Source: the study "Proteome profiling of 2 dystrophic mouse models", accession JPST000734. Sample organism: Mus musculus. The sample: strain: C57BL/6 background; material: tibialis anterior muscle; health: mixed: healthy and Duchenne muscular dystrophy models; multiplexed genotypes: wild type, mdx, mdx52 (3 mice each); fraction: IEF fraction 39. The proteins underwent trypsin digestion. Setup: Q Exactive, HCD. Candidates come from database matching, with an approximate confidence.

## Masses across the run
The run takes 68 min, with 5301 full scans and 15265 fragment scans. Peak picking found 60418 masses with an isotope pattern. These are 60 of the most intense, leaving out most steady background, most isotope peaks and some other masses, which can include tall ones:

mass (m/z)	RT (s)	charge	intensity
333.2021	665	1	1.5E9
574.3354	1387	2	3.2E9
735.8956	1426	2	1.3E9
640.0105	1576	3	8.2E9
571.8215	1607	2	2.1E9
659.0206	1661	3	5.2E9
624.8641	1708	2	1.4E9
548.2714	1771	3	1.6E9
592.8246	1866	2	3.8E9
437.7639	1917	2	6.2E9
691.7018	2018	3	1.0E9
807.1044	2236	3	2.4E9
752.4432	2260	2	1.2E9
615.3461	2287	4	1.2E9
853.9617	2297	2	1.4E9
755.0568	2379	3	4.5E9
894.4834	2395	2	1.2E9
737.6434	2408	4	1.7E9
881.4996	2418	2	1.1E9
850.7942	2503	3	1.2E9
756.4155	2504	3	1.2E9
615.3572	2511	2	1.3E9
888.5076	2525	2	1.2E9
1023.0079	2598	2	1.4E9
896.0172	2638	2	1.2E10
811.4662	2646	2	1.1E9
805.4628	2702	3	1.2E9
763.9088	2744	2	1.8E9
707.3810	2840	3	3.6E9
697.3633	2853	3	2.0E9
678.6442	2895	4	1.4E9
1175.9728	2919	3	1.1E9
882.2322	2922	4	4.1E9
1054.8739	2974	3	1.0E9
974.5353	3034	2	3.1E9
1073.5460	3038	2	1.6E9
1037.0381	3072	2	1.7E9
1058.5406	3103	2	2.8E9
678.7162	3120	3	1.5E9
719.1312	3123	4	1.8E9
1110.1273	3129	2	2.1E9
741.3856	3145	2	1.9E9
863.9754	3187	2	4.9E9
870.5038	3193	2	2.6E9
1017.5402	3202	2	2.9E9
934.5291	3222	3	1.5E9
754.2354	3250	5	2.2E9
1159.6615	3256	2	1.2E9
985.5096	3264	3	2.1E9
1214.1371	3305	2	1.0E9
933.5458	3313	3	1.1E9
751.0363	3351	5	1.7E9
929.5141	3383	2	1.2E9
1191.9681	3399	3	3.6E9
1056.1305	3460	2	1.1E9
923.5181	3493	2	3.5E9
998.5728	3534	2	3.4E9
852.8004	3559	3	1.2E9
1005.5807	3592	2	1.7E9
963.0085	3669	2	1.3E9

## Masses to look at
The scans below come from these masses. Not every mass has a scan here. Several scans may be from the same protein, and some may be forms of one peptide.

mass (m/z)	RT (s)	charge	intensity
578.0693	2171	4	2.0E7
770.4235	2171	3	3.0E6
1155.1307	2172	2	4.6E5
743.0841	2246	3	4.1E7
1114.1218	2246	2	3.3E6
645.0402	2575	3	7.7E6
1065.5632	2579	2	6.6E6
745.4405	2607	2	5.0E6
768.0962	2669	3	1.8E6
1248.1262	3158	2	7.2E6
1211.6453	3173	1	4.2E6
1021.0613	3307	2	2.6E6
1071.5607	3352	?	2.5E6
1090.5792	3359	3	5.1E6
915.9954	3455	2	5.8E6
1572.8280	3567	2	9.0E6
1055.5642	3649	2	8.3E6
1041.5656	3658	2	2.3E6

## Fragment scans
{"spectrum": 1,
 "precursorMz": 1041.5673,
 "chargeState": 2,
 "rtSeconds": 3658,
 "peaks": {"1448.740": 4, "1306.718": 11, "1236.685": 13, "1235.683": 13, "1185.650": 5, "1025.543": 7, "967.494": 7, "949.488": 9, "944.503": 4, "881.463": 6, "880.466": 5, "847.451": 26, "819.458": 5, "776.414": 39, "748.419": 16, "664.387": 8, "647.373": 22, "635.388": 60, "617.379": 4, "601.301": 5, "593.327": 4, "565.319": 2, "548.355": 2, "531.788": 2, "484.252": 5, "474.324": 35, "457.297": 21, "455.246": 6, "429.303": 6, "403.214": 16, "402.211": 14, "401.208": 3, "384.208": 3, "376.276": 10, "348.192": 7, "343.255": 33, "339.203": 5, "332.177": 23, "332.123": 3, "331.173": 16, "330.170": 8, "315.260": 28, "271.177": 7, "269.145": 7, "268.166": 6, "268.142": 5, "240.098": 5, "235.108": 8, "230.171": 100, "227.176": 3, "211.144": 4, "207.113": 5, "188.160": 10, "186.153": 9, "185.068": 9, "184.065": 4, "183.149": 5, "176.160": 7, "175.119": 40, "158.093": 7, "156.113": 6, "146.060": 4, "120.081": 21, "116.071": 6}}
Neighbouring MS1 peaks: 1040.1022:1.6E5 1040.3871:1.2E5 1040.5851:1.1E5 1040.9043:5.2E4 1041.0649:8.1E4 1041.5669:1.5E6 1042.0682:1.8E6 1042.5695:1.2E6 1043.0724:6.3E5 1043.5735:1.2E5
Labelled peaks: 175.119 is y1 +R, 548.355 is y4 +FLL, 635.388 is y5 +S, 1025.543 is y9, 1235.683 is y11 +PL, 1306.718 is y12 +A, 343.255 is b1 +(tmt)-L, 457.297 is b2 +N, 647.373 is b3 +W(kyn), 776.414 is b4 +E, 847.451 is b5 +A, 944.503 is b6 +P, 1185.650 is b9 +LGA, 158.093 is y1-NH3, 271.177 is y2-NH3, 617.379 is y5-H2O, 880.466 is y7-NH3, 315.260 is a1, 429.303 is a2, 748.419 is a4, 819.458 is a5, 183.149 is internal PL-CO, 207.113 is internal SF-CO, 211.144 is internal PL, 227.176 is internal LL, 235.108 is internal SF, 268.166 is internal PLG, 339.203 is internal APLG, 348.192 is internal SFL, 601.301 is internal PLGAFD, 120.081 is imm F, 230.171 is tag ion, 1236.685 is y11 iso1
Call: (tmt)-LNW(kyn)EAPLGAFDSFLLR
Match confidence: 90%
Also possible: none close
Protein: Tenascin XB (Tnxb, A0A5F8MPH8)

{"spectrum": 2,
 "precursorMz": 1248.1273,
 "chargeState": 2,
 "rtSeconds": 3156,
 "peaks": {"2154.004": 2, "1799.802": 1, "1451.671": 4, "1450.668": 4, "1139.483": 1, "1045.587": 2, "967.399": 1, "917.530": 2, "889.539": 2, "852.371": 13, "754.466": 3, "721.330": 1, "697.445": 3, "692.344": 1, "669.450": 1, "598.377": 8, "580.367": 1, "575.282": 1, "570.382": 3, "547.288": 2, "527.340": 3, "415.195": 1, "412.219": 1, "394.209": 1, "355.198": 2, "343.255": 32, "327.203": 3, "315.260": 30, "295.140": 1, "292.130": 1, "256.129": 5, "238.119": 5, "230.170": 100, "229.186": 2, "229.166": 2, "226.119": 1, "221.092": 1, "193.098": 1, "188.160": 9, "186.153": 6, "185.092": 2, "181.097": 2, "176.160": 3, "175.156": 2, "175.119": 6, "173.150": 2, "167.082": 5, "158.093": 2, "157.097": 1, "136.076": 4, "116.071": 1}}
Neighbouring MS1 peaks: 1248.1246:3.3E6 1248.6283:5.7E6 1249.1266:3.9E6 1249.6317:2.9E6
Labelled peaks: 175.119 is y1 +R, 721.330 is y6, 852.371 is y7 +M, 967.399 is y8 +D, 1139.483 is y10 +AT, 1450.668 is y13 +PTL, 343.255 is b1 +(tmt)-I, 527.340 is b3 +PS, 598.377 is b4 +A, 697.445 is b5 +V, 754.466 is b6 +G, 917.530 is b7 +Y, 1045.587 is b8 +Q, 158.093 is y1-NH3, 415.195 is y3-NH3, 580.367 is b4-H2O, 315.260 is a1, 570.382 is a4, 669.450 is a5, 889.539 is a7, 157.097 is internal VG, 167.082 is internal PS-H2O, 185.092 is internal PS, 193.098 is internal GY-CO, 221.092 is internal GY, 226.119 is internal QP, 238.119 is internal PSA-H2O, 256.129 is internal PSA, 292.130 is internal YQ, 355.198 is internal PSAV, 412.219 is internal PSAVG, 575.282 is internal PSAVGY, 136.076 is imm Y, 230.170 is tag ion, 1451.671 is y13 iso1
Call: (tmt)-IPSAVGYQPTLATDMGTMQER
Match confidence: 99%
Also possible: none close
Protein: ATP synthase F(1) complex catalytic subunit beta, mitochondrial (Atp5f1b, P56480)

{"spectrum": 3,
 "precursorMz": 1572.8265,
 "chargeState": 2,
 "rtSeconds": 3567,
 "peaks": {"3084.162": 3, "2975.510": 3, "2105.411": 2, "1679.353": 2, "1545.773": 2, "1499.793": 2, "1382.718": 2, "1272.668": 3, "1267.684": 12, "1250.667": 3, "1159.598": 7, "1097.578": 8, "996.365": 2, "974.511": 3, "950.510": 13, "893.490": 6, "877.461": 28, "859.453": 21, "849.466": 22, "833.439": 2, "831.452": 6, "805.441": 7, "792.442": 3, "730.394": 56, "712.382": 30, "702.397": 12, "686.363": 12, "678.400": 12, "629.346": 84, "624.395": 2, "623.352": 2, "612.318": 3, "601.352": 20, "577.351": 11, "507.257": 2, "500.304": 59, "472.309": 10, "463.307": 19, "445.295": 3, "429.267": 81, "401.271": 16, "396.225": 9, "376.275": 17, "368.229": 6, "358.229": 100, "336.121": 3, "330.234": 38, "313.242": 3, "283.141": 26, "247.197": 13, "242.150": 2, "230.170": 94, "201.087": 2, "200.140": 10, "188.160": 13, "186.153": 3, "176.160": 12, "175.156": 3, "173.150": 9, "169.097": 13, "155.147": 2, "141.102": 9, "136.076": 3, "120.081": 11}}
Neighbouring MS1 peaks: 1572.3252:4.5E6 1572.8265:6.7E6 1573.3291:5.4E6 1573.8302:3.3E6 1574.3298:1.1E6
Labelled peaks: 376.275 is y1 +K(tmt), 463.307 is y2 +S, 577.351 is y3 +N, 678.400 is y4 +T, 792.442 is y5 +N, 893.490 is y6 +T, 950.510 is y7 +G, 1097.578 is y8 +F, 1267.684 is y10 +GL, 1382.718 is y11 +D, 1545.773 is y12 +Y, 358.229 is b1 +(tmt)-Q, 429.267 is b2 +A, 500.304 is b3 +A, 629.346 is b4 +E, 730.394 is b5 +T, 877.461 is b6 +F, 974.511 is b7 +P, 1159.598 is b9 +AN, 1272.668 is b10 +I, 1499.793 is b12 +QV, 445.295 is y2-H2O, 1250.667 is y10-NH3, 612.318 is b4-NH3, 712.382 is b5-H2O, 859.453 is b6-H2O, 330.234 is a1, 401.271 is a2, 472.309 is a3, 601.352 is a4, 702.397 is a5, 849.466 is a6, 141.102 is internal PA-CO, 169.097 is internal PA, 201.087 is internal AE, 242.150 is internal IQ, 283.141 is internal PAN, 336.121 is internal YDG, 396.225 is internal PANI, 623.352 is internal PANIQV, 120.081 is imm F, 136.076 is imm Y, 230.170 is tag ion
Call: (tmt)-QAAETFPANIQVVYDGLFGTNTNSK(tmt) via the M+1 peak
Match confidence: 99%
Also possible: none close
Protein: Proteasome adapter and scaffold protein ECM29 (Ecpas, Q6PDI5)

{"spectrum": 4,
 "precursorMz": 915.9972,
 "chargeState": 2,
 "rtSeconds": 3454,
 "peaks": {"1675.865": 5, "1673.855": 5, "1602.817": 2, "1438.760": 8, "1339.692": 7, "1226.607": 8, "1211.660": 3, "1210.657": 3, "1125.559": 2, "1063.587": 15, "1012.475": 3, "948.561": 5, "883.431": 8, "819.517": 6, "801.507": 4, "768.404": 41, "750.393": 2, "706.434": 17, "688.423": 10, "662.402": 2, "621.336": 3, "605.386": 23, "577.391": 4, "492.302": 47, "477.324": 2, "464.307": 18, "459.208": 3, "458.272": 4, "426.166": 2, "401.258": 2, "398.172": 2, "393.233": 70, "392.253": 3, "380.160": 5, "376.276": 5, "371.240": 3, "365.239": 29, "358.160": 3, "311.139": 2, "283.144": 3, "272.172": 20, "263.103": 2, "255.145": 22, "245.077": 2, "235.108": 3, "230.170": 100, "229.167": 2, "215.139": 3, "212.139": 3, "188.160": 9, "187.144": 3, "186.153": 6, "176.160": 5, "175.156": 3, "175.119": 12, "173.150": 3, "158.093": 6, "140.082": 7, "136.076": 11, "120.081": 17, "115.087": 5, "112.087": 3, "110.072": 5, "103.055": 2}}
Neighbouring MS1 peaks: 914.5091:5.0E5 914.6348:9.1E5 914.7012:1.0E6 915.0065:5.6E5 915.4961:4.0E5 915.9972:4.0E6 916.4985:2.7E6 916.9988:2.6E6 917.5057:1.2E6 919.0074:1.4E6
Labelled peaks: 175.119 is y1 +R, 272.172 is y2 +P, 371.240 is y3 +V, 458.272 is y4 +S, 621.336 is y5 +Y, 768.404 is y6 +F, 883.431 is y7 +D, 1012.475 is y8 +E, 1125.559 is y9 +I, 1226.607 is y10 +T, 1339.692 is y11 +I, 1438.760 is y12 +V, 393.233 is b1 +(tmt)-Y, 492.302 is b2 +V, 605.386 is b3 +I, 706.434 is b4 +T, 819.517 is b5 +I, 948.561 is b6 +E, 1063.587 is b7 +D, 1210.657 is b8 +F, 158.093 is y1-NH3, 255.145 is y2-NH3, 750.393 is y6-H2O, 688.423 is b4-H2O, 801.507 is b5-H2O, 365.239 is a1, 464.307 is a2, 577.391 is a3, 187.144 is internal IT-CO, 215.139 is internal IT, 235.108 is internal DF-CO, 245.077 is internal ED, 263.103 is internal DF, 283.144 is internal FY-CO, 311.139 is internal FY, 358.160 is internal IED, 380.160 is internal FYS-H2O, 398.172 is internal FYS, 426.166 is internal DFY, 459.208 is internal TIED, 112.087 is imm R-NH3, 120.081 is imm F, 136.076 is imm Y, 230.170 is tag ion, 1211.660 is b8 iso1
Call: (tmt)-YVITIEDFYSVPR
Match confidence: 99%
Also possible: none close
Protein: Ubiquitin carboxyl-terminal hydrolase 24 (Usp24, B1AY13)

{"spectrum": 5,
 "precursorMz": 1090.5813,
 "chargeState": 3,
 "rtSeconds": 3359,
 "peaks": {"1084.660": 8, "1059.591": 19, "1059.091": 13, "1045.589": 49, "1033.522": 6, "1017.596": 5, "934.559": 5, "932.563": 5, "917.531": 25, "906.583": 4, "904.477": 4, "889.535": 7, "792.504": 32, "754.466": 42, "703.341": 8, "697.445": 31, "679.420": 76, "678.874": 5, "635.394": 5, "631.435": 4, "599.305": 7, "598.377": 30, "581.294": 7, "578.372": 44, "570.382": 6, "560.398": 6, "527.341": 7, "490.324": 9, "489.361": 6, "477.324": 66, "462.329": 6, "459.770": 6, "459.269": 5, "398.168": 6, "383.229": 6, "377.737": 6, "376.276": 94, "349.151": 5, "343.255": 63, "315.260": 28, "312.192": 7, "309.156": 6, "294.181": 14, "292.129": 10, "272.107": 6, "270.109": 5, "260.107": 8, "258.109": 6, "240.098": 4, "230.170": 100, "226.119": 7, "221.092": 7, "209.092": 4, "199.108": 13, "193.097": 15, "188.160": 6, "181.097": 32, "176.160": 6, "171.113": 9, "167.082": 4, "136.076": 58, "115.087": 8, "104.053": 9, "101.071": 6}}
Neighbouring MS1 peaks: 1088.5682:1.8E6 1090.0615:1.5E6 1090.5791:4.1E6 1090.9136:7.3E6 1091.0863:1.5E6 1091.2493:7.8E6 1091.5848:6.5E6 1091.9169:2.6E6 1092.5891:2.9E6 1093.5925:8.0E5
Labelled peaks: 376.276 is y1 +K(tmt), 477.324 is y2 +T, 578.372 is y3 +T, 679.420 is y4 +T, 792.504 is y5 +I, 343.255 is b1 +(tmt)-I, 527.341 is b3 +PS, 598.377 is b4 +A, 697.445 is b5 +V, 754.466 is b6 +G, 917.531 is b7 +Y, 1045.589 is b8 +Q, 315.260 is a1, 570.382 is a4, 889.535 is a7, 1017.596 is a8, 171.113 is internal AV, 181.097 is internal PT-H2O, 193.097 is internal GY-CO, 199.108 is internal PT, 221.092 is internal GY, 226.119 is internal QP, 240.098 is internal QE-H2O, 258.109 is internal QE, 260.107 is internal MQ, 292.129 is internal YQ, 294.181 is internal PTL-H2O, 312.192 is internal PTL, 349.151 is internal GYQ, 383.229 is internal PTLA, 599.305 is internal PTLATD, 101.071 is imm Q, 104.053 is imm M, 136.076 is imm Y, 230.170 is tag ion
Call: (tmt)-IPSAVGYQPTLATDMGTMQERITTTK(tmt) via the M+1 peak
Match confidence: 70%
Also possible: (tmt)-IPSAVGYQPTLATDMGTMQ(deam)ERITTTK(tmt) (15%)
Deamidation and a 13C precursor both add about 1 Da.
Protein: ATP synthase F(1) complex catalytic subunit beta, mitochondrial (Atp5f1b, P56480)

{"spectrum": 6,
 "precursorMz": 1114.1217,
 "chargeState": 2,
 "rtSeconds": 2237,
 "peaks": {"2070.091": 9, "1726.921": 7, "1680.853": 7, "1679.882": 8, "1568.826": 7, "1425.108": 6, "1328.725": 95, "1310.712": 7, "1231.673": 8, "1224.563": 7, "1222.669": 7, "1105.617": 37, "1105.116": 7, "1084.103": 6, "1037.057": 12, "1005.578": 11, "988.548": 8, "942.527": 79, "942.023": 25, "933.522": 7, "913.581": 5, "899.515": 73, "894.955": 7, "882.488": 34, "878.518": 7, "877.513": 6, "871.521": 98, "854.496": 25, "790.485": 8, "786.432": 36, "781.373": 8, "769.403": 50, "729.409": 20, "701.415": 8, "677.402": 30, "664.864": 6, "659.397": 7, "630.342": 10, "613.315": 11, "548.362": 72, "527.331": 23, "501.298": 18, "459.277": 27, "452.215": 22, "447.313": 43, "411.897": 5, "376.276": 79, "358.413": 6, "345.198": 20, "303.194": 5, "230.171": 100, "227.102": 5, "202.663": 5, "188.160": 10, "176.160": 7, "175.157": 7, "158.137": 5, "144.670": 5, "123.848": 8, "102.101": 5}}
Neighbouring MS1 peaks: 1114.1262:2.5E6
Labelled peaks: 376.276 is y1 +K(tmt), 447.313 is y2 +A, 548.362 is y3 +T, 677.402 is y4 +E, 790.485 is y5 +L, 877.513 is y6 +S, 1005.578 is y7 +Q, 1231.673 is y9 +PE, 1328.725 is y10 +P, 664.864 is y10(2+), 942.023 is y15(2+), 345.198 is b1 +(tmt)-D, 501.298 is b2 +R, 630.342 is b3 +E, 729.409 is b4 +V, 786.432 is b5 +G, 899.515 is b6 +I, 1222.669 is b9 +PPE, 1679.882 is b13, 659.397 is y4-H2O, 988.548 is y7-NH3, 1310.712 is y10-H2O, 933.522 is y15-NH3(2+), 613.315 is b3-NH3, 769.403 is b5-NH3, 882.488 is b6-NH3, 701.415 is a4, 871.521 is a6, 1105.116 is parent-H2O(2+), 1105.617 is parent-NH3(2+), 227.102 is internal PE, 452.215 is internal PPEQ, 230.171 is tag ion, 878.518 is y6 iso1
Call: (tmt)-DREVGIPPEQSLETAK(tmt)
Match confidence: 99%
Also possible: none close
Protein: Actin-related protein 3 (Actr3, Q99JY9)

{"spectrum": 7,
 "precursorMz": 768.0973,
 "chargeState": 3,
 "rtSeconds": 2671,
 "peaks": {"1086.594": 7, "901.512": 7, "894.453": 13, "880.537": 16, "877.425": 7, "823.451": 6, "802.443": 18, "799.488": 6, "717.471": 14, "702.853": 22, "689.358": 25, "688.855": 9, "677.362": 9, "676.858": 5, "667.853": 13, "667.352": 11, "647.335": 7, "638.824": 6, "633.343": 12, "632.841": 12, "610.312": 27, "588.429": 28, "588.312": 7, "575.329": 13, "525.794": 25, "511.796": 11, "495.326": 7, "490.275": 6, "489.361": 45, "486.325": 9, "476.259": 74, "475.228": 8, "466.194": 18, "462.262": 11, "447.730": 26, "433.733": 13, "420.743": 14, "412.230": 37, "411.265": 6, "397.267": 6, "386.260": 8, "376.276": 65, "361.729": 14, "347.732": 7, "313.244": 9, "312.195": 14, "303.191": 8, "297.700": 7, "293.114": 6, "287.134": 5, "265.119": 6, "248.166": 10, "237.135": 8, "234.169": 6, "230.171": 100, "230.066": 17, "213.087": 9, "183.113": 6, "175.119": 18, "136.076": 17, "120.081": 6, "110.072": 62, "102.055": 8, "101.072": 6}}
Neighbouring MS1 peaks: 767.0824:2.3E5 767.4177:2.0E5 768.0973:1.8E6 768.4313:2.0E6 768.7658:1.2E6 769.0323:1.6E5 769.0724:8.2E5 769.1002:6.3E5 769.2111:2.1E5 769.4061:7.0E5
Labelled peaks: 376.276 is y1 +K(tmt), 489.361 is y2 +I, 588.429 is y3 +V, 717.471 is y4 +E, 880.537 is y5 +Y, 823.451 is b4, 412.230 is b4(2+), 476.259 is b5(2+) +Q, 525.794 is b6(2+) +V, 575.329 is b7(2+) +V, 632.841 is b8(2+) +D, 667.352 is b9-H2O(2+), 237.135 is internal VH, 265.119 is internal YE-CO, 293.114 is internal YE, 101.072 is imm Q, 102.055 is imm E, 110.072 is imm H, 136.076 is imm Y, 230.171 is tag ion, 633.343 is b8(2+) iso1, 667.853 is b9-H2O(2+) iso1
Call: (tmt)-EVHK(succ)QVVDSAYEVIK(tmt)
Match confidence: 75%
Also possible: anything else (25%)
Protein: L-lactate dehydrogenase A chain (Ldha, P06151), if the peptide is right

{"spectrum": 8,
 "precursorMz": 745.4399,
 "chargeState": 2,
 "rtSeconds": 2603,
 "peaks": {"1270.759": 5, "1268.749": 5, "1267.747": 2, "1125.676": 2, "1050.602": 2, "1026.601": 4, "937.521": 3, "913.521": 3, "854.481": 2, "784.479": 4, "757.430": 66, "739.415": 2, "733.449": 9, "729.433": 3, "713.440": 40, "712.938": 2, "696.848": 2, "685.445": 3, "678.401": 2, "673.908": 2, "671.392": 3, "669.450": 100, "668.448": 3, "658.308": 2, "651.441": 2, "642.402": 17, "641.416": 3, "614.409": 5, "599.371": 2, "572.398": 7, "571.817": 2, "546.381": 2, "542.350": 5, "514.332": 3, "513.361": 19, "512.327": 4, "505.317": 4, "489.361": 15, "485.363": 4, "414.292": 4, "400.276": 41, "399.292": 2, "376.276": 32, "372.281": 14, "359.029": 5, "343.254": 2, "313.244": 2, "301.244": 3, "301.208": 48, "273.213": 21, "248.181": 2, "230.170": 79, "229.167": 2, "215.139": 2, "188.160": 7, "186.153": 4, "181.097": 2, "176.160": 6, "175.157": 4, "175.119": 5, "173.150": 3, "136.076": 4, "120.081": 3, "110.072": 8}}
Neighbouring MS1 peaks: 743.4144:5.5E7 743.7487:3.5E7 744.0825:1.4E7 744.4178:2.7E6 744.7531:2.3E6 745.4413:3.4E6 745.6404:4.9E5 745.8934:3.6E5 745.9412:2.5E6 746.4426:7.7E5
Labelled peaks: 376.276 is y1 +K(tmt), 489.361 is y2 +L, 733.449 is y4 +PM(ox), 301.208 is b1 +(tmt)-A, 400.276 is b2 +V, 513.361 is b3 +L, 642.402 is b4 +E, 757.430 is b5 +D, 854.481 is b6 +P, 572.398 is y3-CH4SO, 669.450 is y4-CH4SO, 784.479 is y5-CH4SO, 913.521 is y6-CH4SO, 1026.601 is y7-CH4SO, 1125.676 is y8-CH4SO, 739.415 is b5-H2O, 937.521 is b7-CH4SO, 1050.602 is b8-CH4SO, 273.213 is a1, 372.281 is a2, 485.363 is a3, 614.409 is a4, 729.433 is a5, 713.440 is parent-CH4SO(2+), 230.170 is tag ion
Call: (tmt)-AVLEDPM(ox)LK(tmt)
Match confidence: 99%
Also possible: none close
Protein: Phosphatidylinositol 3-kinase catalytic subunit type 3 (Pik3c3, Q6PF93)

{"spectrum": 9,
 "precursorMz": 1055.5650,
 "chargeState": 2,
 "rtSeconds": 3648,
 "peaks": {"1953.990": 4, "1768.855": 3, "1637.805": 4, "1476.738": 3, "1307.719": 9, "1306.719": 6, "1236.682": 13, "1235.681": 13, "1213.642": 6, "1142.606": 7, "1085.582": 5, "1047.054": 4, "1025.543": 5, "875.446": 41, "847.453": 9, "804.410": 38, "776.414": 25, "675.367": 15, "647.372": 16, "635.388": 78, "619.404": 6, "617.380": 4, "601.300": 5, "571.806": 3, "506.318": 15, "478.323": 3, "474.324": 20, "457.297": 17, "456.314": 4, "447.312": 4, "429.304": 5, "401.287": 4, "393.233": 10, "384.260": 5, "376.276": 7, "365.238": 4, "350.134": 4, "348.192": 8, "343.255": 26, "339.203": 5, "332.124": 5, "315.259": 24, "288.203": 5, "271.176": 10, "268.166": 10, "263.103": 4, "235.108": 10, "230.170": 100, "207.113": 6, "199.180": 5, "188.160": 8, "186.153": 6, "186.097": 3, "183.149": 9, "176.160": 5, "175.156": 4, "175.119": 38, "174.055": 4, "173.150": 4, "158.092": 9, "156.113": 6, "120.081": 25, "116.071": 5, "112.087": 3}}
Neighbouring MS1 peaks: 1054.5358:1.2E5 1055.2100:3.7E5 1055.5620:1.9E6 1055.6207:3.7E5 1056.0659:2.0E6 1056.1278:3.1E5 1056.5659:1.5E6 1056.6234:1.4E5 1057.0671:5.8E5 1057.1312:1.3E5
Compared with scan 1, this peptide measures about 28.00 Da heavier. Shared peaks include scan 1's b1, b2, y1, y5, y9, y11 and y12. Moved by the same mass: that scan's b3 to 675.367, b4 to 804.410, b5 to 875.446, b9 to 1213.642.
Labelled peaks: 175.119 is y1 +R, 288.203 is y2 +L, 401.287 is y3 +L, 635.388 is y5 +SF, 1025.543 is y9, 1235.681 is y11 +PL, 1306.719 is y12 +A, 343.255 is b1 +(tmt)-L, 457.297 is b2 +N, 675.367 is b3 +W(diox), 804.410 is b4 +E, 875.446 is b5 +A, 1085.582 is b7 +PL, 1142.606 is b8 +G, 1213.642 is b9 +A, 158.092 is y1-NH3, 271.176 is y2-NH3, 384.260 is y3-NH3, 617.380 is y5-H2O, 315.259 is a1, 429.304 is a2, 647.372 is a3, 776.414 is a4, 847.453 is a5, 1047.054 is parent-NH3(2+), 207.113 is internal SF-CO, 235.108 is internal SF, 263.103 is internal FD, 268.166 is internal PLG, 332.124 is internal FDS-H2O, 339.203 is internal APLG, 348.192 is internal SFL, 350.134 is internal FDS, 601.300 is internal PLGAFD, 112.087 is imm R-NH3, 120.081 is imm F, 230.170 is tag ion, 1236.682 is y11 iso1
Call: (tmt)-LNW(diox)EAPLGAFDSFLLR
Match confidence: 90%
Also possible: none close
Protein: Tenascin XB (Tnxb, A0A5F8MPH8)

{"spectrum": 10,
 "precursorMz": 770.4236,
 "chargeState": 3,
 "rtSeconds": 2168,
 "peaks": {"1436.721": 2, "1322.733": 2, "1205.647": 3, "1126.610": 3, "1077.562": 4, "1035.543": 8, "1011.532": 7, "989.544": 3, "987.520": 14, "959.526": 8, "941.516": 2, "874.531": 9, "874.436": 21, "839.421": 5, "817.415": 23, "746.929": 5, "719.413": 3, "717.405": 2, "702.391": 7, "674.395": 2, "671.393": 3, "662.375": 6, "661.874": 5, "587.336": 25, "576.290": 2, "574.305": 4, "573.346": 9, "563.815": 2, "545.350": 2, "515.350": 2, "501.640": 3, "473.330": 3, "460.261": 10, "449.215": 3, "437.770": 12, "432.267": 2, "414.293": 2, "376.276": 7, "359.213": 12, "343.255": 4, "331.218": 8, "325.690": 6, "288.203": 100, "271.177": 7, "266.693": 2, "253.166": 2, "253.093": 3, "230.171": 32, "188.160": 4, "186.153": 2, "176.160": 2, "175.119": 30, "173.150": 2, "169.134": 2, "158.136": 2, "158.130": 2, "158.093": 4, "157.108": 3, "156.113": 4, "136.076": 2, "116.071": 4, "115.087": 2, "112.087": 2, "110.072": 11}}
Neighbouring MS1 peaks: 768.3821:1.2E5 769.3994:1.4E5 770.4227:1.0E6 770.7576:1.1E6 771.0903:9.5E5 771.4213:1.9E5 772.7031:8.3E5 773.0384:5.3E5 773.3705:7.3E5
Labelled peaks: 175.119 is y1 +R, 288.203 is y2 +I, 874.531 is y6, 437.770 is y6(2+), 1126.610 is y8 +HD, 563.815 is y8(2+), 1322.733 is y10 +PV, 661.874 is y10(2+), 746.929 is y12(2+) +GL, 359.213 is b1 +(tmt)-E, 460.261 is b2 +T, 573.346 is b3 +L, 702.391 is b4 +E, 817.415 is b5 +D, 874.436 is b6 +G, 987.520 is b7 +L, 1011.532 is b15(2+), 157.108 is y1-H2O, 158.093 is y1-NH3, 271.177 is y2-NH3, 331.218 is a1, 432.267 is a2, 545.350 is a3, 674.395 is a4, 959.526 is a7, 253.093 is internal HD, 449.215 is internal PVHD, 587.336 is internal DGK(tmt)G, 110.072 is imm H, 112.087 is imm R-NH3, 230.171 is tag ion, 662.375 is y10(2+) iso1
Call: (tmt)-ETLEDGLPVHDGK(tmt)GDIR
Match confidence: 99%
Also possible: none close
Protein: Heme oxygenase 2 (Hmox2, O70252)

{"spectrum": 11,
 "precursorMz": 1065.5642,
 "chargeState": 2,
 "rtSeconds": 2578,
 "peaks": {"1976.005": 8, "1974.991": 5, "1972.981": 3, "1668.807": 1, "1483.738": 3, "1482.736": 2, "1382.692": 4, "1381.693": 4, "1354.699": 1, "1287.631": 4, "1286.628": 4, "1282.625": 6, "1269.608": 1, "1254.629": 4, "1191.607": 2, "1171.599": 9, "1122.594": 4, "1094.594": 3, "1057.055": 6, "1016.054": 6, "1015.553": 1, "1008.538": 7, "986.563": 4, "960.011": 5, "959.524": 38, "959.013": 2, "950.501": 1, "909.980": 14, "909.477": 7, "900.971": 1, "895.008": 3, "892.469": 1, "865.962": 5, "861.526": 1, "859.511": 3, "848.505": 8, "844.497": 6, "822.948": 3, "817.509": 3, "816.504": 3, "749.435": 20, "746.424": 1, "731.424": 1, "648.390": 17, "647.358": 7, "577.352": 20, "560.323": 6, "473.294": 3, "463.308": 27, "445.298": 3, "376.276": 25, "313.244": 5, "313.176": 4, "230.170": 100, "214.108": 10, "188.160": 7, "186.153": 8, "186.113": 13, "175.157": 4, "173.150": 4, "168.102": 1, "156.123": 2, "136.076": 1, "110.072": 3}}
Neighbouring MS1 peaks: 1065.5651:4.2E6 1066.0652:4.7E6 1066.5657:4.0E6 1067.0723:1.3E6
Labelled peaks: 376.276 is y1 +K(tmt), 463.308 is y2 +S, 577.352 is y3 +N, 648.390 is y4 +A, 749.435 is y5 +T, 848.505 is y6 +V, 1008.538 is y7 +C(cam), 1171.599 is y8 +Y, 1286.628 is y9 +D, 844.497 is b5, 959.524 is b6 +D, 1122.594 is b7 +Y, 1282.625 is b8 +C(cam), 1381.693 is b9 +V, 1482.736 is b10 +T, 445.298 is y2-H2O, 560.323 is y3-NH3, 731.424 is y5-H2O, 1269.608 is y9-NH3, 816.504 is a5, 1094.594 is a7, 1254.629 is a8, 1057.055 is parent-NH3(2+), 136.076 is imm Y, 230.170 is tag ion, 1287.631 is y9 iso1, 1382.692 is b9 iso1, 1483.738 is b10 iso1
Call: (tmt)-IVSSK(succ)DYC(cam)VTANSK(tmt)
Match confidence: 90%
Also possible: none close
Protein: L-lactate dehydrogenase A chain (Ldha, P06151)

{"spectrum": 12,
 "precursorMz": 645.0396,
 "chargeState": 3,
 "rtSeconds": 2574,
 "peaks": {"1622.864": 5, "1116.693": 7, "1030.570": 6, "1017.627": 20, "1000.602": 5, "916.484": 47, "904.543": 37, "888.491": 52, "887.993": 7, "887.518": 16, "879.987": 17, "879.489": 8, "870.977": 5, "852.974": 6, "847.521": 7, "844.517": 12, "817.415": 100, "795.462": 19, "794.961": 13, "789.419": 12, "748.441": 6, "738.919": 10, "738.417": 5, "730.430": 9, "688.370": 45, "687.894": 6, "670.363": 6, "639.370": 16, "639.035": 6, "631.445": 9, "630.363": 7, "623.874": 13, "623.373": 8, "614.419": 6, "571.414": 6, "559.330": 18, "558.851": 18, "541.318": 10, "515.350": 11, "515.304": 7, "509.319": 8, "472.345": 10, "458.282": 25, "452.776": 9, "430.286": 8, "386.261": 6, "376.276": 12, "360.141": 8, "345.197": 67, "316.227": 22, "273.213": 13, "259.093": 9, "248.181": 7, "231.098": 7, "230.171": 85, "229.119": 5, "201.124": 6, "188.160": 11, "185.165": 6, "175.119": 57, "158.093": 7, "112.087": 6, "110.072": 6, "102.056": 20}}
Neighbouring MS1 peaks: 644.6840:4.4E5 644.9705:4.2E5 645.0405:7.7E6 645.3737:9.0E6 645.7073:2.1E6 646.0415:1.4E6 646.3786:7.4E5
Labelled peaks: 175.119 is y1 +R, 631.445 is y3 +VK(tmt), 316.227 is y3(2+), 847.521 is y5 +SE, 904.543 is y6 +G, 452.776 is y6(2+), 1017.627 is y7 +I, 509.319 is y7(2+), 1116.693 is y8 +V, 558.851 is y8(2+), 623.373 is y9(2+) +E, 687.894 is y10(2+) +E, 738.417 is y11(2+) +T, 794.961 is y12(2+) +L, 345.197 is b1 +(tmt)-D, 458.282 is b2 +L, 559.330 is b3 +T, 688.370 is b4 +E, 817.415 is b5 +E, 916.484 is b6 +V, 158.093 is y1-NH3, 515.350 is y2-NH3, 614.419 is y3-NH3, 887.518 is y6-NH3, 1000.602 is y7-NH3, 541.318 is b3-H2O, 670.363 is b4-H2O, 430.286 is a2, 789.419 is a5, 888.491 is a6, 639.035 is parent-H2O(3+), 639.370 is parent-NH3(3+), 201.124 is internal EV-CO, 229.119 is internal EV, 231.098 is internal TE, 259.093 is internal EE, 360.141 is internal TEE, 102.056 is imm E, 112.087 is imm R-NH3, 230.171 is tag ion, 795.462 is y12(2+) iso1
Call: (tmt)-DLTEEVIGSEVK(tmt)R
Match confidence: 99%
Also possible: none close
Protein: Sialidase-3 (Neu3, Q9JMH7)

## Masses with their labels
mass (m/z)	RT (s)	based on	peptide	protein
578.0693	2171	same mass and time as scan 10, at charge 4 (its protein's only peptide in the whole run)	(tmt)-ETLEDGLPVHDGK(tmt)GDIR	Hmox2 (rests on one peptide)
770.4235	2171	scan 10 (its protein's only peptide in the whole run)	(tmt)-ETLEDGLPVHDGK(tmt)GDIR	Hmox2 (rests on one peptide)
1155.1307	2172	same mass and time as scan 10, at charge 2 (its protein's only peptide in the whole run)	(tmt)-ETLEDGLPVHDGK(tmt)GDIR	Hmox2 (rests on one peptide)
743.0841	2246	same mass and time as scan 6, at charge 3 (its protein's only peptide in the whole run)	(tmt)-DREVGIPPEQSLETAK(tmt)	Actr3 (rests on one peptide)
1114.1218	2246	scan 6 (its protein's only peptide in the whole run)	(tmt)-DREVGIPPEQSLETAK(tmt)	Actr3 (rests on one peptide)
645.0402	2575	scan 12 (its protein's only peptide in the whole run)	(tmt)-DLTEEVIGSEVK(tmt)R	Neu3 (rests on one peptide)
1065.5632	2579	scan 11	(tmt)-IVSSK(succ)DYC(cam)VTANSK(tmt)	Ldha
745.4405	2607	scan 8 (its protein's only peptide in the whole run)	(tmt)-AVLEDPM(ox)LK(tmt)	Pik3c3 (rests on one peptide)
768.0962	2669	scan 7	(tmt)-EVHK(succ)QVVDSAYEVIK(tmt) (uncertain)	Ldha, if the peptide is right
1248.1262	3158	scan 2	(tmt)-IPSAVGYQPTLATDMGTMQER	Atp5f1b
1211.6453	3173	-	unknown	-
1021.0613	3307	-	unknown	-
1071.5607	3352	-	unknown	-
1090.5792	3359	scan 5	(tmt)-IPSAVGYQPTLATDMGTMQERITTTK(tmt) via the M+1 peak (uncertain)	Atp5f1b
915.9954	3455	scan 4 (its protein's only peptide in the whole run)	(tmt)-YVITIEDFYSVPR	Usp24 (rests on one peptide)
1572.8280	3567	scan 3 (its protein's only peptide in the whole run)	(tmt)-QAAETFPANIQVVYDGLFGTNTNSK(tmt) via the M+1 peak	Ecpas (rests on one peptide)
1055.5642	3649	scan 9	(tmt)-LNW(diox)EAPLGAFDSFLLR	Tnxb
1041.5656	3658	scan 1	(tmt)-LNW(kyn)EAPLGAFDSFLLR	Tnxb

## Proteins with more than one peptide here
- Scans 2 and 5: 2 peptides of ATP synthase F(1) complex catalytic subunit beta, mitochondrial (Atp5f1b, P56480). These scans cover residues 325-350 of its 529 residues.